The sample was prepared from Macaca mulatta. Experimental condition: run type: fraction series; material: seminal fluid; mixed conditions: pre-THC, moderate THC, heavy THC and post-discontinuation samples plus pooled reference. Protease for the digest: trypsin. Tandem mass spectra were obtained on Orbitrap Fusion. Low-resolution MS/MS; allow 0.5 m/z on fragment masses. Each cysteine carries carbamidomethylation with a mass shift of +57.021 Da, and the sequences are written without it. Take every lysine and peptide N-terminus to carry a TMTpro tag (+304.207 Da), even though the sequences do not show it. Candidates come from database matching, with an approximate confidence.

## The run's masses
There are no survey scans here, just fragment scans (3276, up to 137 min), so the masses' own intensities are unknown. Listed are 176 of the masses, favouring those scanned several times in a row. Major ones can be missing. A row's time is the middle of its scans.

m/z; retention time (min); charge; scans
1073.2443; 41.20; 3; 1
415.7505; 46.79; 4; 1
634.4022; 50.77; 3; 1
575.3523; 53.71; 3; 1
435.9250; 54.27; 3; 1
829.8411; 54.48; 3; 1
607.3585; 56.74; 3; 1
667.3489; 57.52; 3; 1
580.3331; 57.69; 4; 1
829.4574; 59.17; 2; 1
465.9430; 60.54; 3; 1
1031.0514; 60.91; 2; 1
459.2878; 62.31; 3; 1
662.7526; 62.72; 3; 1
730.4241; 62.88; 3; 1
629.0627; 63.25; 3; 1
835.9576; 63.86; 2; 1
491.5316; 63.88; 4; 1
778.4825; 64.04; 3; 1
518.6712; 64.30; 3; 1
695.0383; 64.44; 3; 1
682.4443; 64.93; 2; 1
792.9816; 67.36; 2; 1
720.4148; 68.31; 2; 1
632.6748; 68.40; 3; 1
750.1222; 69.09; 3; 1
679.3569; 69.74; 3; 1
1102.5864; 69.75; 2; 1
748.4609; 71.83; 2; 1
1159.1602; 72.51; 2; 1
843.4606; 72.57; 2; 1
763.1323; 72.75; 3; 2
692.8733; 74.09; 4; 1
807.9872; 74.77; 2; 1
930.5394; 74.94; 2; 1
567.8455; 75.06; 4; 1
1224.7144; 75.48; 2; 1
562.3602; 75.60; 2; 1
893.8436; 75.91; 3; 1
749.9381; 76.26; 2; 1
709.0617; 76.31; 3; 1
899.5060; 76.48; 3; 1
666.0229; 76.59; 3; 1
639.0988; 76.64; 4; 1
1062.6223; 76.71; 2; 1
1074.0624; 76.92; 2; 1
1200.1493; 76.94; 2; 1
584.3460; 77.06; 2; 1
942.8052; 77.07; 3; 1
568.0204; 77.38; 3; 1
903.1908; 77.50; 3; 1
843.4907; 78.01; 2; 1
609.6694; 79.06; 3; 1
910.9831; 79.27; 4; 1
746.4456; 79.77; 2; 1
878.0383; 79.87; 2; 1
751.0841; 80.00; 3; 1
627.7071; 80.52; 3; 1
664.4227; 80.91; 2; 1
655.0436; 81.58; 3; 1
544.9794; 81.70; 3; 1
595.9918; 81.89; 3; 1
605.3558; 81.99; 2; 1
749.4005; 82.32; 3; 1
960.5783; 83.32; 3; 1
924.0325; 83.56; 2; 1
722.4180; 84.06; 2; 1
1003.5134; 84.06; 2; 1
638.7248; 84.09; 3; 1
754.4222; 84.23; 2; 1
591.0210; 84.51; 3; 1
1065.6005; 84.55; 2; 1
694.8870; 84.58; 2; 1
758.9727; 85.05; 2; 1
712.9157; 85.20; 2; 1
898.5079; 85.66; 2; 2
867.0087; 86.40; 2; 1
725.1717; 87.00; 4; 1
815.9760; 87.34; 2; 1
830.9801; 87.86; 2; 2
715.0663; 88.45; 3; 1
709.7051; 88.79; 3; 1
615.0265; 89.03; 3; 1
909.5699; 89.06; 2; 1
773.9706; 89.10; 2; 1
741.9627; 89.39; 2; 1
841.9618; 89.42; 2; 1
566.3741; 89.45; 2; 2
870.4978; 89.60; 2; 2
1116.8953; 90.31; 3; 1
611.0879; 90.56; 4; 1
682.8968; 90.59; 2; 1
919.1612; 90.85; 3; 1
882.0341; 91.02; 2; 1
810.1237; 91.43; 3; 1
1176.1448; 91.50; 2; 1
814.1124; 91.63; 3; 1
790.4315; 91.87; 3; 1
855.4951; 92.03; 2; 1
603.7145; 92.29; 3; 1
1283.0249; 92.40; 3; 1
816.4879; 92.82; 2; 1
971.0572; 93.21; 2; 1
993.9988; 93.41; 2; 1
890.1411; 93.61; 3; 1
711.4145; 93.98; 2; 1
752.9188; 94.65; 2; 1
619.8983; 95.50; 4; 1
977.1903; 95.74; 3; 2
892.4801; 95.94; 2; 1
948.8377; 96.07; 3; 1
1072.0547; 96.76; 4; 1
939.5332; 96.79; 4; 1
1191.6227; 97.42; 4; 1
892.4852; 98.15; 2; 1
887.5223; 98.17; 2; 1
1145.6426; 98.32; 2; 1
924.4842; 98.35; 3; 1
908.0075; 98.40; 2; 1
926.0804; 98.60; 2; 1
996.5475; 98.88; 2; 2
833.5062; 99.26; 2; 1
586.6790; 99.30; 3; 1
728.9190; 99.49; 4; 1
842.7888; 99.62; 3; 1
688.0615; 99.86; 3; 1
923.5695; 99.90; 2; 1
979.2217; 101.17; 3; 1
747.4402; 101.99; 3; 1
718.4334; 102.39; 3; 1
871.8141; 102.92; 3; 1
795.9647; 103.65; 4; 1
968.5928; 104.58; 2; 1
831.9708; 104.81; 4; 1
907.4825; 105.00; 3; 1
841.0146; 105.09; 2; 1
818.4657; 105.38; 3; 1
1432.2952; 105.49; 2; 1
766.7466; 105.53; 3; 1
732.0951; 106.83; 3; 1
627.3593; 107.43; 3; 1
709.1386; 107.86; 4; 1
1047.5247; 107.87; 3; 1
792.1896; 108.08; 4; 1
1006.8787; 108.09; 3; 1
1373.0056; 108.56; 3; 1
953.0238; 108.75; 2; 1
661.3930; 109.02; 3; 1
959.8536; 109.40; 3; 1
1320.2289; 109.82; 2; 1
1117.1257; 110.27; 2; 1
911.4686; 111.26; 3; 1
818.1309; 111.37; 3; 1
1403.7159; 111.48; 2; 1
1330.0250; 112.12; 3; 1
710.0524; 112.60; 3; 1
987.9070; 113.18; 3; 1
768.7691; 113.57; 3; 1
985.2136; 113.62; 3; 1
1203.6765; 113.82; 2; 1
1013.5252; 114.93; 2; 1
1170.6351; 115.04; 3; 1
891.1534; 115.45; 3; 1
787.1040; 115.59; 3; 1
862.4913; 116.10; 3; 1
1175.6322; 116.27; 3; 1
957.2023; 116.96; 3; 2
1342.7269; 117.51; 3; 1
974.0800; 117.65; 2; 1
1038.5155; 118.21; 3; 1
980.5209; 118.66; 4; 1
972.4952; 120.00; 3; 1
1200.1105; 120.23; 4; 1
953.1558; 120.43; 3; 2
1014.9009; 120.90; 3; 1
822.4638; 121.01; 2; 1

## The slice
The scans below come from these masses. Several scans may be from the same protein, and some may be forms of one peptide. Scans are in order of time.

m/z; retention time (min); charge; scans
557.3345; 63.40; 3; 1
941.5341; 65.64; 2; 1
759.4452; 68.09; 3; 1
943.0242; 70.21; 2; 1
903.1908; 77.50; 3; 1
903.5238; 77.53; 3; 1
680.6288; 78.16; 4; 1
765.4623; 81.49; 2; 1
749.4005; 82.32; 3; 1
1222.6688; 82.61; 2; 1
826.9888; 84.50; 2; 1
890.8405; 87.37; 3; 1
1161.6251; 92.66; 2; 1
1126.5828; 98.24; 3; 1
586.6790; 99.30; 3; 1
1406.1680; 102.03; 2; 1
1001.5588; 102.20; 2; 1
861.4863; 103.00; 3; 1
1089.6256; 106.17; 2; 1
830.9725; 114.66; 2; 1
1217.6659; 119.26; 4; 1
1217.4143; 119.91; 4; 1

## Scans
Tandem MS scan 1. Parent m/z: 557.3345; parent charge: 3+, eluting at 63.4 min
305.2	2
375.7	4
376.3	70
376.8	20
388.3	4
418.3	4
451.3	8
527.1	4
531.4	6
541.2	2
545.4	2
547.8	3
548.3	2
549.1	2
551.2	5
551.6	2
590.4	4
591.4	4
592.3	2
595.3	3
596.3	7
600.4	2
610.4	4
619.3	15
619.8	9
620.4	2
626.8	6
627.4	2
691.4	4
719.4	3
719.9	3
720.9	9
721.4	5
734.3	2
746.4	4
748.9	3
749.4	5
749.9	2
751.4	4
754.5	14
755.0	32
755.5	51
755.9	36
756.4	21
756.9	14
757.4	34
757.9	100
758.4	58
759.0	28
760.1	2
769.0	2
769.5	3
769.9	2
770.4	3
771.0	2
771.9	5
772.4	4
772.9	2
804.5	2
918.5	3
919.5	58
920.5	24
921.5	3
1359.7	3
Hits:
#1 LLCLDGSRK (confidence 0.99)
Source protein: Serotransferrin (TF, F7DHR8)
Peak assignments:
mz,ion
376.3,y4^2
418.3,b1
531.4,b2
590.4,y2-NH3
610.4,b8^2
626.8,y8^2
691.4,b3
751.4,y4
804.5,b4
919.5,b5
920.5,b5+i

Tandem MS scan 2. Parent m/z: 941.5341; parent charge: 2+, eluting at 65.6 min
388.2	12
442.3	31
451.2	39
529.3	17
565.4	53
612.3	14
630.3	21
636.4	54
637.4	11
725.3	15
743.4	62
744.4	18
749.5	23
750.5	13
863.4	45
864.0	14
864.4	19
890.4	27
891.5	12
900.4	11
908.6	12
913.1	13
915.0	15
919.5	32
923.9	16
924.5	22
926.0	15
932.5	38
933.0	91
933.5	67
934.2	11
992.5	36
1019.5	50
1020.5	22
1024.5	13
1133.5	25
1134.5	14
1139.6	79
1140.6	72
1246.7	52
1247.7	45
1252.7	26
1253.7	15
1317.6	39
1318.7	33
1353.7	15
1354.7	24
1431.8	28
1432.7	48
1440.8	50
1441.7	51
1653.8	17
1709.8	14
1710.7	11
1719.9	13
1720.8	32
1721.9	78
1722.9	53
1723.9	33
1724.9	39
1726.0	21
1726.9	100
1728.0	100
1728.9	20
Hits:
#1 HSTIFENLANK (confidence 0.99)
Source protein: Serotransferrin (TF, F7DHR8)
Peak assignments:
mz,ion
442.3,b1
451.2,y1
529.3,b2
565.4,y2
612.3,b3-H2O
630.3,b3
636.4,y3
637.4,y3+i
725.3,b4-H2O
743.4,b4
744.4,b4+i
749.5,y4
750.5,y4+i
863.4,y5
890.4,b5
891.5,b5+i
932.5,p-H2O^2
992.5,y6
1019.5,b6
1020.5,b6+i
1133.5,b7
1134.5,b7+i
1139.6,y7
1140.6,y7+i
1246.7,b8
1247.7,b8+i
1252.7,y8
1253.7,y8+i
1317.6,b9
1318.7,b9+i
1353.7,y9
1431.8,b10
1440.8,y10
1441.7,y10+i

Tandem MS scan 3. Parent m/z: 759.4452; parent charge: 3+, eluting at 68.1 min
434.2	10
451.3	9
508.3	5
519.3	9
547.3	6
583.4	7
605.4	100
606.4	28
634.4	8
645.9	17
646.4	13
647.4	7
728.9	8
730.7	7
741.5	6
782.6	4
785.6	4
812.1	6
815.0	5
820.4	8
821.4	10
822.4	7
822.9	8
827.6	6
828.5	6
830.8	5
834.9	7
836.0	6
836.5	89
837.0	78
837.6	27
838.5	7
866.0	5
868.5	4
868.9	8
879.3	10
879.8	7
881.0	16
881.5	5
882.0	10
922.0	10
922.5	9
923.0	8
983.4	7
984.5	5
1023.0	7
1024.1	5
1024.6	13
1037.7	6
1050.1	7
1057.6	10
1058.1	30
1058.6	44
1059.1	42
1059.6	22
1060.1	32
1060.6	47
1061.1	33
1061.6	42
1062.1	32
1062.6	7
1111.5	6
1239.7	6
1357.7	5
Hits:
#1 ELSWYQQKPGK (confidence 0.99)
Source protein: Ig-like domain-containing protein (A0A5F7ZD63)
Peak assignments:
mz,ion
434.2,b1
451.3,y1
508.3,y2
519.3,a2 or y4^2
547.3,b2
583.4,y5^2
605.4,y3
634.4,b3
728.9,y7^2
820.4,b4
836.5,b8^2
922.0,y10^2
983.4,b5
984.5,b5+i
1037.7,y4
1111.5,b6
1239.7,b7

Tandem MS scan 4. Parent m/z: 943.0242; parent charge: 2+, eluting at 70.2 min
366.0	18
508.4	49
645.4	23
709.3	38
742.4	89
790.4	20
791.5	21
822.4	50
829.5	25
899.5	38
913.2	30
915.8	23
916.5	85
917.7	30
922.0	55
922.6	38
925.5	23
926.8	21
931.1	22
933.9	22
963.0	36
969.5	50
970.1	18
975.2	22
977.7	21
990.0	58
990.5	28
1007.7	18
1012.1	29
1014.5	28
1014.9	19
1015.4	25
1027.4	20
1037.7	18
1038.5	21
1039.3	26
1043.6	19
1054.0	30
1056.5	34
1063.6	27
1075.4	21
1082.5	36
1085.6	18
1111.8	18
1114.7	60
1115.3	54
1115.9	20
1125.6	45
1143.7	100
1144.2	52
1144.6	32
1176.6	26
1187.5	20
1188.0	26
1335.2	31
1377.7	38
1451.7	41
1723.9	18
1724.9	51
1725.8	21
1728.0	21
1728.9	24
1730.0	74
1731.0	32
Hits:
#1 EFQLFSSPHGK (confidence 0.99)
Source protein: Serotransferrin (TF, F7DHR8)
Peak assignments:
mz,ion
508.4,y2
645.4,y3
709.3,b3
742.4,y4
822.4,b4
829.5,y5
916.5,y6
917.7,y6+i
933.9,p-H2O^2
969.5,b5
1038.5,b6-H2O
1056.5,b6
1063.6,y7
1125.6,b7-H2O
1143.7,b7
1176.6,y8
1377.7,b9
1451.7,y10

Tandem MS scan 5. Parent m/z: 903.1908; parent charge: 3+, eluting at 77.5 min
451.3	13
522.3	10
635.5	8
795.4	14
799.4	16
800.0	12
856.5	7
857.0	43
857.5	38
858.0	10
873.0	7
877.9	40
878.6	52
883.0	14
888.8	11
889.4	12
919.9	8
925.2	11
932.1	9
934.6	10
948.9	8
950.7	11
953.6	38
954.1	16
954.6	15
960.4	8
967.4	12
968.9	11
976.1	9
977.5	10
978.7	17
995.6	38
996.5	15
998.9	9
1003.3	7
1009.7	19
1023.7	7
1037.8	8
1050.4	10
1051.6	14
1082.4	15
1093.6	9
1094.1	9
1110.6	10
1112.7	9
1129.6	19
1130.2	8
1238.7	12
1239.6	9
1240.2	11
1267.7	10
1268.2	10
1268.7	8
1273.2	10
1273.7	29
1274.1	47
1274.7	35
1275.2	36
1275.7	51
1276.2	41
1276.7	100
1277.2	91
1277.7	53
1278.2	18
Hits:
#1 TKDLLFRDDTVCLAK (confidence 0.99)
Source protein: Serotransferrin (TF, F7DHR8)
Peak assignments:
mz,ion
451.3,y1
522.3,y2
635.5,y3
795.4,y4
799.4,b8^2
857.0,b9^2
877.9,y12^2
953.6,b3
977.5,y6-H2O
995.6,y6
996.5,y6+i
1093.6,b13^2 or y7-NH3
1110.6,y7
1129.6,b14^2

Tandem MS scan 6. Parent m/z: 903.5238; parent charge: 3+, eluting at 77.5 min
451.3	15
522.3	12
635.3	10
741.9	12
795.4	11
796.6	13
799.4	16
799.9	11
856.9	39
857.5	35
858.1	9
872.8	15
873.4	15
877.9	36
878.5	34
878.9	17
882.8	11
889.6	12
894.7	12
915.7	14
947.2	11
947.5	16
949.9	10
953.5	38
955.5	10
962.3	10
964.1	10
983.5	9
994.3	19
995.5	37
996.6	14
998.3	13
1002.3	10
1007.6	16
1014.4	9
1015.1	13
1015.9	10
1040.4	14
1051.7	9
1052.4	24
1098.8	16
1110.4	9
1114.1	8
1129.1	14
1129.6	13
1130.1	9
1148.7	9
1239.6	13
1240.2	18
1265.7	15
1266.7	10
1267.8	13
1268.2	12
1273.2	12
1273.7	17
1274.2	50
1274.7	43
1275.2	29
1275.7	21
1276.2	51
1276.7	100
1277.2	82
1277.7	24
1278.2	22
Hits:
#1 TKDLLFRDDTVCLAK as its M+1 isotope (confidence 0.99)
Source protein: Serotransferrin (TF, F7DHR8)
Peak assignments:
mz,ion
451.3,y1
522.3,y2
635.3,y3
741.9,b7^2
795.4,y4
799.4,b8^2
856.9,b9^2
877.9,y12^2
894.7,y5
953.5,b3
995.5,y6
996.6,y6+i
1129.1,b14^2

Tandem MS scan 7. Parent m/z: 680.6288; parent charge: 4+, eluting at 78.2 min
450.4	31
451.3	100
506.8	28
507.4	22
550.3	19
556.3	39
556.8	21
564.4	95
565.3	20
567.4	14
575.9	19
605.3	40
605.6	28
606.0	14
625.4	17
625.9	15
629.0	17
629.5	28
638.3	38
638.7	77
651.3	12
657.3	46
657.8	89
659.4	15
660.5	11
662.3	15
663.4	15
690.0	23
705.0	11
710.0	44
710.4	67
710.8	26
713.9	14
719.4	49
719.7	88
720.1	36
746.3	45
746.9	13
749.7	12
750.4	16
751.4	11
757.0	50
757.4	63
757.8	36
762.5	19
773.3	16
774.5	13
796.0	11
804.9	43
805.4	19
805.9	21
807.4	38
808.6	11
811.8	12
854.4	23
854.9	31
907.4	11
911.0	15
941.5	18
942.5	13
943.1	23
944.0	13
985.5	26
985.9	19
Hits:
#1 MLNVHLVPHTHDDVGWLK (confidence 0.99)
Source protein: Alpha-mannosidase (WDR83OS, F7BW43)
Peak assignments:
mz,ion
450.4,b5^2
451.3,y1
506.8,b6^2
556.3,b7^2
564.4,y2
565.3,y2+i
663.4,b3
750.4,y3
762.5,b4
804.9,y11^2
807.4,y4
854.9,y12^2
907.4,b13^2
911.0,y13^2
985.5,b15^2

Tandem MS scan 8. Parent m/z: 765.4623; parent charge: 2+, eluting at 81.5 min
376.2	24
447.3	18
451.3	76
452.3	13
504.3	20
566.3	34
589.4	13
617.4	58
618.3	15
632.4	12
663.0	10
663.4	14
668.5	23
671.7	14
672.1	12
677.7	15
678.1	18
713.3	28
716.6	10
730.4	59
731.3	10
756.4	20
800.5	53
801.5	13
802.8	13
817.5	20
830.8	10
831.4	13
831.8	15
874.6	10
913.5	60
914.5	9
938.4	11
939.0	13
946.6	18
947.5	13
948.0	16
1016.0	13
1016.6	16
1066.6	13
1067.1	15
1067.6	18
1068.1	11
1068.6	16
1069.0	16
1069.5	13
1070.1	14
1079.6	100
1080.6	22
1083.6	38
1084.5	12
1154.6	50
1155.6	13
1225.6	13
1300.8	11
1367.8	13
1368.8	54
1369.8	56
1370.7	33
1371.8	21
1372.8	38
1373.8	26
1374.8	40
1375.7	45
Hits:
#1 AAGILSFDK (confidence 0.99)
Source protein: Peptidase S1 domain-containing protein (EGK_12957, G7NQN4)
Peak assignments:
mz,ion
376.2,b1
447.3,b2
451.3,y1
452.3,y1+i
504.3,b3
566.3,y2
589.4,a4
617.4,b4
618.3,b4+i
713.3,y3
730.4,b5
731.3,b5+i
756.4,p-H2O^2
800.5,y4
801.5,y4+i
817.5,b6
913.5,y5
914.5,y5+i
946.6,b7-H2O
947.5,b7-H2O+i
1066.6,y7-NH3
1079.6,b8
1080.6,b8+i
1083.6,y7
1084.5,y7+i
1154.6,y8
1155.6,y8+i

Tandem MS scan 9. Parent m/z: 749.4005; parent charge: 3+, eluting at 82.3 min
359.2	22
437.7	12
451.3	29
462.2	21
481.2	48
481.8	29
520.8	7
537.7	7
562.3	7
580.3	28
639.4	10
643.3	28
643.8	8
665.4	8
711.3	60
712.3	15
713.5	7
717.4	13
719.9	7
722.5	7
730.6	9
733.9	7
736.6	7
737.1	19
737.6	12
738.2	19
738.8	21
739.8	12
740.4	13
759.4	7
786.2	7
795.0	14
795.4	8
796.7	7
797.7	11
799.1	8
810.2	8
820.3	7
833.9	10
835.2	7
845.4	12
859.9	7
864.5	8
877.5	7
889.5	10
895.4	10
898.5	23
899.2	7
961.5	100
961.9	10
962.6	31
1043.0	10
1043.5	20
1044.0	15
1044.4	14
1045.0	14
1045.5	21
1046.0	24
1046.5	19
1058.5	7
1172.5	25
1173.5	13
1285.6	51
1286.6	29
Hits:
#1 GYWPSYNIPFHEK (confidence 0.99)
Source protein: Phospholipase B-like (PLBD1, F6TC57)
Peak assignments:
mz,ion
359.2,y3^2 or y6^3
451.3,y1
481.2,y5^2
520.8,b6-H2O^2
537.7,y6^2
562.3,y2-H2O
580.3,y2
643.3,b8^2
711.3,b3
712.3,b3+i
717.4,y3
719.9,y9^2
759.4,y10-H2O^2
833.9,b11^2
864.5,y4
877.5,b5-H2O
889.5,b12-H2O^2
895.4,b5
898.5,b12^2
961.5,y5
1058.5,b6
1172.5,b7
1173.5,b7+i
1285.6,b8
1286.6,b8+i

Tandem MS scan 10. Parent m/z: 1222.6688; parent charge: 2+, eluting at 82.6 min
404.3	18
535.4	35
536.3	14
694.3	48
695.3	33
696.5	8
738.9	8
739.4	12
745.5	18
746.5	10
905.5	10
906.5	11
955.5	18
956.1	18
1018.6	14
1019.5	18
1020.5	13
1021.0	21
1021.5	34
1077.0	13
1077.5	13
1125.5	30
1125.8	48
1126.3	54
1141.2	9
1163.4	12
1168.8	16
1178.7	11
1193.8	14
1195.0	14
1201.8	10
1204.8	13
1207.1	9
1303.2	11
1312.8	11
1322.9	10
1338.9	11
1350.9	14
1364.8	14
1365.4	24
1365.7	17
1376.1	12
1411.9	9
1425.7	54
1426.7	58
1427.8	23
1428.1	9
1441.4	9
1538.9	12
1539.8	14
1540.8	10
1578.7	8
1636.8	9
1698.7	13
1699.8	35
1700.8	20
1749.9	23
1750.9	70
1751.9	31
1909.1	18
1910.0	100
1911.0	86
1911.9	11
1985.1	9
Hits:
#1 VMPICLPSKDYAEVGR as its M+1 isotope (confidence 0.90)
Source protein: Peptidase S1 domain-containing protein (EGK_12957, G7NQN4)
Peak assignments:
mz,ion
404.3,b1
535.4,b2
536.3,b2+i
694.3,y6
745.5,b4
746.5,b4+i
905.5,b5
906.5,y13^2
1018.6,b6
1021.0,y15^2
1425.7,y10
1426.7,y10+i
1538.9,y11
1539.8,y11+i
1749.9,b10
1909.1,y14

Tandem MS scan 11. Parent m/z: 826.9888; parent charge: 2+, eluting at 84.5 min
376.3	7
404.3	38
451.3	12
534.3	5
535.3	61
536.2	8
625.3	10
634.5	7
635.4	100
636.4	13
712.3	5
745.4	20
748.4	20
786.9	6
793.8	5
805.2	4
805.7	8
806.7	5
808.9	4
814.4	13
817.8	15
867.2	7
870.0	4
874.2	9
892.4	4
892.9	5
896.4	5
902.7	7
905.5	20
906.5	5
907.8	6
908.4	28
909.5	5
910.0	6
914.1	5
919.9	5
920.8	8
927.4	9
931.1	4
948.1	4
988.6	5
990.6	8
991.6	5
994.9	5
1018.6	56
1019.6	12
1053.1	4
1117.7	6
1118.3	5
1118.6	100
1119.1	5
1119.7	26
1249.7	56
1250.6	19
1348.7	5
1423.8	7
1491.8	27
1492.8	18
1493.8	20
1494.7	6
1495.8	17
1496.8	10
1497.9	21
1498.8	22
Hits:
#1 VMPICLPSK (confidence 0.99)
Source protein: Peptidase S1 domain-containing protein (EGK_12957, G7NQN4)
Peak assignments:
mz,ion
376.3,a1
404.3,b1
451.3,y1
535.3,b2
536.2,b2+i
625.3,y8^2
635.4,y3
636.4,y3+i
745.4,b4
748.4,y4
817.8,p-H2O^2
905.5,b5
906.5,b5+i
908.4,y5
909.5,y5+i
990.6,a6
1018.6,b6
1019.6,b6+i
1118.6,y7
1249.7,y8
1250.6,y8+i

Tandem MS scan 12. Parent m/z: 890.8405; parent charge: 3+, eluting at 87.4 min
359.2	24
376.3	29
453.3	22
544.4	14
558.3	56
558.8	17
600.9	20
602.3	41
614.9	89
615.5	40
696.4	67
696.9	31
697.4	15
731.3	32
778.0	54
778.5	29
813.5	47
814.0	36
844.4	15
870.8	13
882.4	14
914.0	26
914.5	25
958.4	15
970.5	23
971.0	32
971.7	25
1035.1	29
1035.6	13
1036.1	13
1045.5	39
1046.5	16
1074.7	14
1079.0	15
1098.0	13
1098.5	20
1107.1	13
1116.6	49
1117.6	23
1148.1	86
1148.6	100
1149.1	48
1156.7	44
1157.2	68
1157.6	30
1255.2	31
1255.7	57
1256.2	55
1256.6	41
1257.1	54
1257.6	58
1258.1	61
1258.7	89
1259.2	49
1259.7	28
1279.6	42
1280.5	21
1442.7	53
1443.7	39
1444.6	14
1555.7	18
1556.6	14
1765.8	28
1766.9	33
Hits:
#1 APKPLIYYASNLESGVPSR (confidence 0.99)
Source protein: a variant or close relative of Ig-like domain-containing protein (A0A5F7ZD63)
Peak assignments:
mz,ion
359.2,y3
376.3,b1
453.3,b3^2
558.3,b5^2
602.3,y6
614.9,b6^2
696.4,b7^2
731.3,y7
778.0,b8^2
778.5,y14^2
813.5,b9^2
844.4,y8
914.0,b11^2
958.4,y9
971.0,b12^2
1035.1,b13^2
1045.5,y10
1046.5,y10+i
1079.0,b14^2
1107.1,b15^2
1116.6,y11
1117.6,y11+i
1148.6,y18^2
1157.2,b16^2
1279.6,y12
1280.5,y12+i
1442.7,y13
1443.7,y13+i
1555.7,y14
1556.6,y14+i
1765.8,y16
1766.9,y16+i

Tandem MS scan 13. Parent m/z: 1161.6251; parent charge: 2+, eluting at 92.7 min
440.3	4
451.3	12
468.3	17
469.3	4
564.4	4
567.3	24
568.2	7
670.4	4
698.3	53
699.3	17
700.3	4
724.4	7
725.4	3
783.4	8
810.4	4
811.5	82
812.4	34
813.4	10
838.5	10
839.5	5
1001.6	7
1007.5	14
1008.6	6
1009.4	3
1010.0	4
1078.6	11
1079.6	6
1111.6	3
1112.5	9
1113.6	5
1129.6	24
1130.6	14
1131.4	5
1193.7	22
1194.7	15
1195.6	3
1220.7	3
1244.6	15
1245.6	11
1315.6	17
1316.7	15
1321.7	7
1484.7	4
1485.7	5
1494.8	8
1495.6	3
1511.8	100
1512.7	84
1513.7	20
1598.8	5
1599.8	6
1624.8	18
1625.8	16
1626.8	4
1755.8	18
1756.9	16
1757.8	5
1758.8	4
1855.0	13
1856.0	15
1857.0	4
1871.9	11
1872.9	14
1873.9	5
Hits:
#1 YVMLPVADQYNCIK (confidence 0.99)
Source protein: Peptidase S1 domain-containing protein (EGK_12957, G7NQN4)
Peak assignments:
mz,ion
440.3,a1
451.3,y1
468.3,b1
469.3,b1+i
564.4,y2
567.3,b2
568.2,b2+i
670.4,a3
698.3,b3
699.3,b3+i
724.4,y3
725.4,y3+i
783.4,a4
811.5,b4
812.4,b4+i
838.5,y4
839.5,y4+i
1001.6,y5
1007.5,b6
1008.6,b6+i
1078.6,b7
1079.6,b7+i
1111.6,y6-H2O
1112.5,y6-NH3
1113.6,y6-NH3+i
1129.6,y6
1130.6,y6+i
1193.7,b8
1194.7,b8+i
1244.6,y7
1245.6,y7+i
1315.6,y8
1316.7,y8+i
1321.7,b9
1484.7,b10
1485.7,b10+i
1494.8,y10-NH3
1495.6,y10-NH3+i
1511.8,y10
1512.7,y10+i
1598.8,b11
1624.8,y11
1625.8,y11+i
1755.8,y12
1756.9,y12+i
1758.8,b12
1855.0,y13
1856.0,y13+i
1871.9,b13
1872.9,b13+i

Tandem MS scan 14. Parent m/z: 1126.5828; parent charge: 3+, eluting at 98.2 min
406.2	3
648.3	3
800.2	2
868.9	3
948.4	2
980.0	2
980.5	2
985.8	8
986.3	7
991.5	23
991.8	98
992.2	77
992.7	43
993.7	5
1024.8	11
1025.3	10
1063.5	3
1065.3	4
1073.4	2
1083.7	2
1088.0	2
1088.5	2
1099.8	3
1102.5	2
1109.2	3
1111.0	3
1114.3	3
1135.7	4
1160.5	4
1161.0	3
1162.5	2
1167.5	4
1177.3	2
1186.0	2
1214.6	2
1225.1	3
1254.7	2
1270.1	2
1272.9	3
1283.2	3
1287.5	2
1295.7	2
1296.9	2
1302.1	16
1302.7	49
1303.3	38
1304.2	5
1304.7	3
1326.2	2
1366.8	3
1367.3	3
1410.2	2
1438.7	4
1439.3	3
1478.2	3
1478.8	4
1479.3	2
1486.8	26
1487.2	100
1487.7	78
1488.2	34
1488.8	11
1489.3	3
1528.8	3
Hits: no peptide assigned

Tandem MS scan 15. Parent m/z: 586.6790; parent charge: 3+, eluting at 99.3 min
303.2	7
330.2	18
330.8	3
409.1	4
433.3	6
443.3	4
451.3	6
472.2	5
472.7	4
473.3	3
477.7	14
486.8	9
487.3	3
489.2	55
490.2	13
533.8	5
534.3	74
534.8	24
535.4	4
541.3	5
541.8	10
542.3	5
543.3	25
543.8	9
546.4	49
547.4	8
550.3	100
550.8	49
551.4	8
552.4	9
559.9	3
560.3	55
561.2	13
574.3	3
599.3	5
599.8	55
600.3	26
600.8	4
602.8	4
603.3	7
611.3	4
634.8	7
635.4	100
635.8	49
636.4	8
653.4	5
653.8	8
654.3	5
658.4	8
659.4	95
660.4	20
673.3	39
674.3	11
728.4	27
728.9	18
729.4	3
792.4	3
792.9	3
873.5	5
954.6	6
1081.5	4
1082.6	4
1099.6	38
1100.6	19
Hits:
#1 QIIPESLLAWQR (confidence 0.99)
Source protein: Phospholipase B-like (PLBD1, F6TC57)
Peak assignments:
mz,ion
303.2,y2
330.2,b3^2
433.3,b1
472.2,y3-NH3
477.7,b6-H2O^2
486.8,b6^2
489.2,y3
490.2,y3+i
534.3,b7-H2O^2
541.8,y9-NH3^2 or y9-H2O^2
543.8,b7^2
546.4,b2
547.4,b2+i
550.3,y9^2
560.3,y4
561.2,y4+i
599.8,b8^2
635.4,b9^2
659.4,b3
660.4,b3+i
673.3,y5
674.3,y5+i
728.9,b10^2
792.4,b11^2
873.5,y7
954.6,b6-H2O
1081.5,y9-H2O
1099.6,y9
1100.6,y9+i

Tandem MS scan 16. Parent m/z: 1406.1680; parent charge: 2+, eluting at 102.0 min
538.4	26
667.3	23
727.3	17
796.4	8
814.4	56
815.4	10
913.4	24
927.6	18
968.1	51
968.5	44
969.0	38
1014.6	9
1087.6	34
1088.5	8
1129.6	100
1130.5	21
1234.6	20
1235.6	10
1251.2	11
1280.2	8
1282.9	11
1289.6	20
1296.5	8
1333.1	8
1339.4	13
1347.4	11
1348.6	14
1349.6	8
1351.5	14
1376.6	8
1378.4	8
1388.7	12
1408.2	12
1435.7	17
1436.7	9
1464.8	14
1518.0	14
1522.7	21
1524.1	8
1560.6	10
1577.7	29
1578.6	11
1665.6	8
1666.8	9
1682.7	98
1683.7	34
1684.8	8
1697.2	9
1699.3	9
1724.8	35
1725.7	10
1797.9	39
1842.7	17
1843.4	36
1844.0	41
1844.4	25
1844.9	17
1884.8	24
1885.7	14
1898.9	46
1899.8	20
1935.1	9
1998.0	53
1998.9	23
Hits:
#1 MFGSSVTDCSSNFCLFESK (confidence 0.99)
Source protein: Serotransferrin (TF, F7DHR8)
Peak assignments:
mz,ion
538.4,y2
667.3,y3
727.3,b4
796.4,b5-H2O
814.4,b5 or y4
913.4,b6
927.6,y5
1014.6,b7
1087.6,y6
1088.5,y6+i
1129.6,b8
1130.5,b8+i
1234.6,y7
1235.6,y7+i
1289.6,b9
1348.6,y8
1349.6,y8+i
1376.6,b10
1435.7,y9
1436.7,y9+i
1522.7,y10
1560.6,b12-NH3
1577.7,b12
1578.6,b12+i
1682.7,y11
1683.7,y11+i
1724.8,b13
1725.7,b13+i
1797.9,y12
1884.8,b14
1885.7,b14+i
1898.9,y13
1899.8,y13+i
1998.0,y14
1998.9,y14+i

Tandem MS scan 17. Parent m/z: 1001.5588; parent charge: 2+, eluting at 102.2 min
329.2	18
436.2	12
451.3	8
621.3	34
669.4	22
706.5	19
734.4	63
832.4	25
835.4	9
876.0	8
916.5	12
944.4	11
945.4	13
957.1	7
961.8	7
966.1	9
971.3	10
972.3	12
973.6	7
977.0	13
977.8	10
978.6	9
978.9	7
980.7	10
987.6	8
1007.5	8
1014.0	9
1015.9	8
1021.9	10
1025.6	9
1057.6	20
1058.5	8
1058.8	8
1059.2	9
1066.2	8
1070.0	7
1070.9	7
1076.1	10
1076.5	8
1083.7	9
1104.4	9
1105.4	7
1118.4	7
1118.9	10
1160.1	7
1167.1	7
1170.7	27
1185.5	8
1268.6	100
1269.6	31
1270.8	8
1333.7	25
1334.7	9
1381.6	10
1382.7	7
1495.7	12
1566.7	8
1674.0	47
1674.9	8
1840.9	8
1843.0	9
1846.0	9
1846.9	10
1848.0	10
Hits: none found

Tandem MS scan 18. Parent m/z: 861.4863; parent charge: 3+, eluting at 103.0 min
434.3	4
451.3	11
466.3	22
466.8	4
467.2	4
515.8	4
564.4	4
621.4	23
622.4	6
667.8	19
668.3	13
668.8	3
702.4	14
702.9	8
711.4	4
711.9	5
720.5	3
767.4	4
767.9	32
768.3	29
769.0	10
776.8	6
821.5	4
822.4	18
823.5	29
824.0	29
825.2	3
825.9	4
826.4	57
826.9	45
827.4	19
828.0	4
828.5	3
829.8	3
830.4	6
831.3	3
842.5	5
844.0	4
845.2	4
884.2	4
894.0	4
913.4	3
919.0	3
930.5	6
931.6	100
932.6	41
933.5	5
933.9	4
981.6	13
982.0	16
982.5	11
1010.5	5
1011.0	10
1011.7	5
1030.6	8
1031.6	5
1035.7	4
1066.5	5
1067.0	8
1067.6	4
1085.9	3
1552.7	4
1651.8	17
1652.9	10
Hits:
#1 EFQLPSSQISMVPNVGLK (confidence 0.99)
Source protein: Bactericidal permeability-increasing protein (BPI, F6TIW3)
Peak assignments:
mz,ion
451.3,y1
466.3,y6^2
515.8,y7^2
564.4,y2
621.4,y3
622.4,y3+i
667.8,b9^2
702.4,b10-H2O^2 or y4-H2O
711.4,b10^2
720.5,y4
767.9,b11-H2O^2
776.8,b11^2
822.4,b4
823.5,y13-H2O^2
826.4,b12^2
931.6,y6
932.6,y6+i
981.6,b15^2
1030.6,y7
1031.6,y7+i
1552.7,b11
1651.8,b12
1652.9,b12+i

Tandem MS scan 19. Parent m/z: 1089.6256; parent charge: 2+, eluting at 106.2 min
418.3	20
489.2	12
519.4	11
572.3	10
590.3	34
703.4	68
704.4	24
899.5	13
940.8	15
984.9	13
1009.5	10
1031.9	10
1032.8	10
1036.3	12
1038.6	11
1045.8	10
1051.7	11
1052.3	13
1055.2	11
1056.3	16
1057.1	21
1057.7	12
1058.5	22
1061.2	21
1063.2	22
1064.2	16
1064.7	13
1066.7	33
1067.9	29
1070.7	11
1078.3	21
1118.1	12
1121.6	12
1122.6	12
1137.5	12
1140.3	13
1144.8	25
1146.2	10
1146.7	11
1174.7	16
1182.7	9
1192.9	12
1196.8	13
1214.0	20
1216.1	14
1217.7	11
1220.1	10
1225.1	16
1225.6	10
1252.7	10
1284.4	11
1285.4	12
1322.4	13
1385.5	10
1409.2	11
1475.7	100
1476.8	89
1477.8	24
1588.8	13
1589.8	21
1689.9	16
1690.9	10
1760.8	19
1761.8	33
Hits:
#1 ITALPTGVLQIYDVSQR (confidence 0.90)
Source protein: Protogenin (EGK_17518, G7MXI4)
Peak assignments:
mz,ion
418.3,b1
489.2,y4
519.4,b2
572.3,b3-H2O
590.3,b3
703.4,b4
704.4,b4+i
1057.7,b8
1121.6,y9
1475.7,y13
1476.8,y13+i
1588.8,y14
1689.9,b13
1690.9,b13+i
1760.8,y16

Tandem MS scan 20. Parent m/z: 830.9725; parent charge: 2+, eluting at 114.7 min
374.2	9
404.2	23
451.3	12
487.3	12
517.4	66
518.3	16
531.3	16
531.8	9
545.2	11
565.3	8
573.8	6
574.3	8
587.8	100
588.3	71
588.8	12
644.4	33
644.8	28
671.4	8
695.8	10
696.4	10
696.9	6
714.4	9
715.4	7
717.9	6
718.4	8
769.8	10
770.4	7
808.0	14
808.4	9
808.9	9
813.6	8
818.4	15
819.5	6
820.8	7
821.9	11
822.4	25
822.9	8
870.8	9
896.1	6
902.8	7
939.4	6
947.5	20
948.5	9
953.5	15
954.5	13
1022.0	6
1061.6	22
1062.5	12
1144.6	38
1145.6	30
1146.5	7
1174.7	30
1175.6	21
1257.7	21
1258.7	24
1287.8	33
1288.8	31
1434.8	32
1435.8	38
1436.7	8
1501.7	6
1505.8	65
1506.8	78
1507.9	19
Hits:
#1 VLPGFENILFAH (confidence 0.99)
Source protein: Phospholipase B-like (PLBD1, F6TC57)
Peak assignments:
mz,ion
374.2,y3
404.2,b1
487.3,y4
517.4,b2
518.3,b2+i
671.4,b4
696.4,y6-H2O
714.4,y6
818.4,b5
819.5,b5+i
821.9,p-H2O^2
947.5,b6
948.5,b6+i
1061.6,b7
1062.5,b7+i
1144.6,y10
1145.6,y10+i
1174.7,b8
1175.6,b8+i
1257.7,y11
1287.8,b9
1288.8,b9+i
1434.8,b10
1505.8,b11

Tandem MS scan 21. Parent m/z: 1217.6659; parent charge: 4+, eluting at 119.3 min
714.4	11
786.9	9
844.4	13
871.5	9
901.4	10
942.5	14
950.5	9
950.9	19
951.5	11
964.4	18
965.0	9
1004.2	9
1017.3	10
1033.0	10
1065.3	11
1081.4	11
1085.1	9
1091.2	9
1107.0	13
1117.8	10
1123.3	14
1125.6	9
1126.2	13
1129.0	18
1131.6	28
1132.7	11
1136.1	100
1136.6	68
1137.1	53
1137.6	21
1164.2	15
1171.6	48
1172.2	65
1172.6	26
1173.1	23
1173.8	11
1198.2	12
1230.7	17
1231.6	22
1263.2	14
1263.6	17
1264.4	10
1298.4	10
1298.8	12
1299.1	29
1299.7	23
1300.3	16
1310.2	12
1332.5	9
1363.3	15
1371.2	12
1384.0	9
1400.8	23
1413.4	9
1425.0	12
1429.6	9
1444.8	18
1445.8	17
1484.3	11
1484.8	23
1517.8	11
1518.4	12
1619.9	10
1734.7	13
Hits:
#1 AIAANEADAVTLDAGLVYDAYLAPNNLKPVVAEFYGSK as its M+1 isotope (confidence 0.40)
#2 AIAAN(deam)EADAVTLDAGLVYDAYLAPNNLKPVVAEFYGSK (confidence 0.05)
#3 something else (confidence 0.55)
Source protein: Serotransferrin (TF, F7DHR8), if the peptide is right
Peak assignments, assuming the first:
mz,ion
1131.6,b9
1132.7,b9+i
1136.6,y15^2
1172.2,y16^2
1230.7,b10
1263.2,b22^2
1298.8,b23^2
1400.8,y10
1444.8,b12
1445.8,b12+i
1484.3,y21^2
1517.8,b27^2

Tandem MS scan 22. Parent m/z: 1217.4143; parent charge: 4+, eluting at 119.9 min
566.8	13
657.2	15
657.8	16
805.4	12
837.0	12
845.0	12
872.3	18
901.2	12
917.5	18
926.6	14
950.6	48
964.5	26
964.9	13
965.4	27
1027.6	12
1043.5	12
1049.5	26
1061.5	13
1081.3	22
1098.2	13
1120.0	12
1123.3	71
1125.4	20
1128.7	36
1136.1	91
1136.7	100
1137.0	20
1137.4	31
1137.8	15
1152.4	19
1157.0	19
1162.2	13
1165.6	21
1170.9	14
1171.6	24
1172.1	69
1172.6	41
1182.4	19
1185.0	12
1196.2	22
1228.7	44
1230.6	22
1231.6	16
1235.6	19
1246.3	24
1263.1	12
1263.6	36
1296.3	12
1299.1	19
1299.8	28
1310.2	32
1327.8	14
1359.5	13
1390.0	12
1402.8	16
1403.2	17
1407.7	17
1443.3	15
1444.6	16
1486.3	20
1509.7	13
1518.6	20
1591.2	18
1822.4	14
Hits:
#1 AIAANEADAVTLDAGLVYDAYLAPNNLKPVVAEFYGSK (confidence 0.60)
#2 something else (confidence 0.40)
Source protein: Serotransferrin (TF, F7DHR8), if the peptide is right
Peak assignments:
mz,ion
950.6,b17^2
1043.5,b8-NH3
1125.4,b20^2
1136.1,y15^2
1172.1,y16^2
1228.7,y17^2
1230.6,b10
1231.6,b10+i
1246.3,y29^3
1263.6,b22^2
1299.1,b23^2
1310.2,y18^2
1403.2,y20^2
1444.6,b12

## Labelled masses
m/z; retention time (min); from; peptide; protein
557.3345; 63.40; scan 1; LLCLDGSRK; Serotransferrin (F7DHR8)
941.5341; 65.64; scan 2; HSTIFENLANK; Serotransferrin (F7DHR8)
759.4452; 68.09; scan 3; ELSWYQQKPGK; Ig-like domain-containing protein (A0A5F7ZD63)
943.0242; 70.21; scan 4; EFQLFSSPHGK; Serotransferrin (F7DHR8)
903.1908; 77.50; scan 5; TKDLLFRDDTVCLAK; Serotransferrin (F7DHR8)
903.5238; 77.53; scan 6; TKDLLFRDDTVCLAK as its M+1 isotope; Serotransferrin (F7DHR8)
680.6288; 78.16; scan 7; MLNVHLVPHTHDDVGWLK; WDR83OS
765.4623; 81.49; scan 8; AAGILSFDK; Peptidase S1 domain-containing protein (G7NQN4)
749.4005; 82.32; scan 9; GYWPSYNIPFHEK; PLBD1
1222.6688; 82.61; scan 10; VMPICLPSKDYAEVGR as its M+1 isotope; Peptidase S1 domain-containing protein (G7NQN4)
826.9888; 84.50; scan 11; VMPICLPSK; Peptidase S1 domain-containing protein (G7NQN4)
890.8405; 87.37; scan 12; APKPLIYYASNLESGVPSR; a variant or close relative of Ig-like domain-containing protein (A0A5F7ZD63)
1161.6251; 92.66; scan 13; YVMLPVADQYNCIK; Peptidase S1 domain-containing protein (G7NQN4)
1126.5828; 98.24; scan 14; unknown; -
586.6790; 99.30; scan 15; QIIPESLLAWQR; PLBD1
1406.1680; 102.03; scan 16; MFGSSVTDCSSNFCLFESK; Serotransferrin (F7DHR8)
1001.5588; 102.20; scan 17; unknown; -
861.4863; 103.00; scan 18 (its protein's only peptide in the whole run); EFQLPSSQISMVPNVGLK; BPI (rests on one peptide)
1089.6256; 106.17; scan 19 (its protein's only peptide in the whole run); ITALPTGVLQIYDVSQR; Protogenin (G7MXI4) (rests on one peptide)
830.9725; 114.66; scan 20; VLPGFENILFAH; PLBD1
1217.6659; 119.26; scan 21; AIAANEADAVTLDAGLVYDAYLAPNNLKPVVAEFYGSK as its M+1 isotope (only a guess); Serotransferrin (F7DHR8), if the peptide is right
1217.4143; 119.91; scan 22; AIAANEADAVTLDAGLVYDAYLAPNNLKPVVAEFYGSK (uncertain); Serotransferrin (F7DHR8), if the peptide is right

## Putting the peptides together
- Scans 1, 2, 4, 5, 6 and 16: 5 peptides of Serotransferrin (TF, F7DHR8). These scans cover residues 226-236, 300-310, 580-588 and 626-659 of its 698 residues. Scans 21 and 22 may belong here too.
- Scans 3 and 12: 2 peptides of Ig-like domain-containing protein (A0A5F7ZD63) or of its close relatives.
- Scans 8, 10, 11 and 13: 4 peptides of Peptidase S1 domain-containing protein (EGK_12957, G7NQN4). These scans cover residues 243-258, 279-292 and 352-360 of its 387 residues.
- Scans 9, 15 and 20: 3 peptides of Phospholipase B-like (PLBD1, F6TC57). These scans cover residues 234-245, 314-325 and 396-408 of its 553 residues.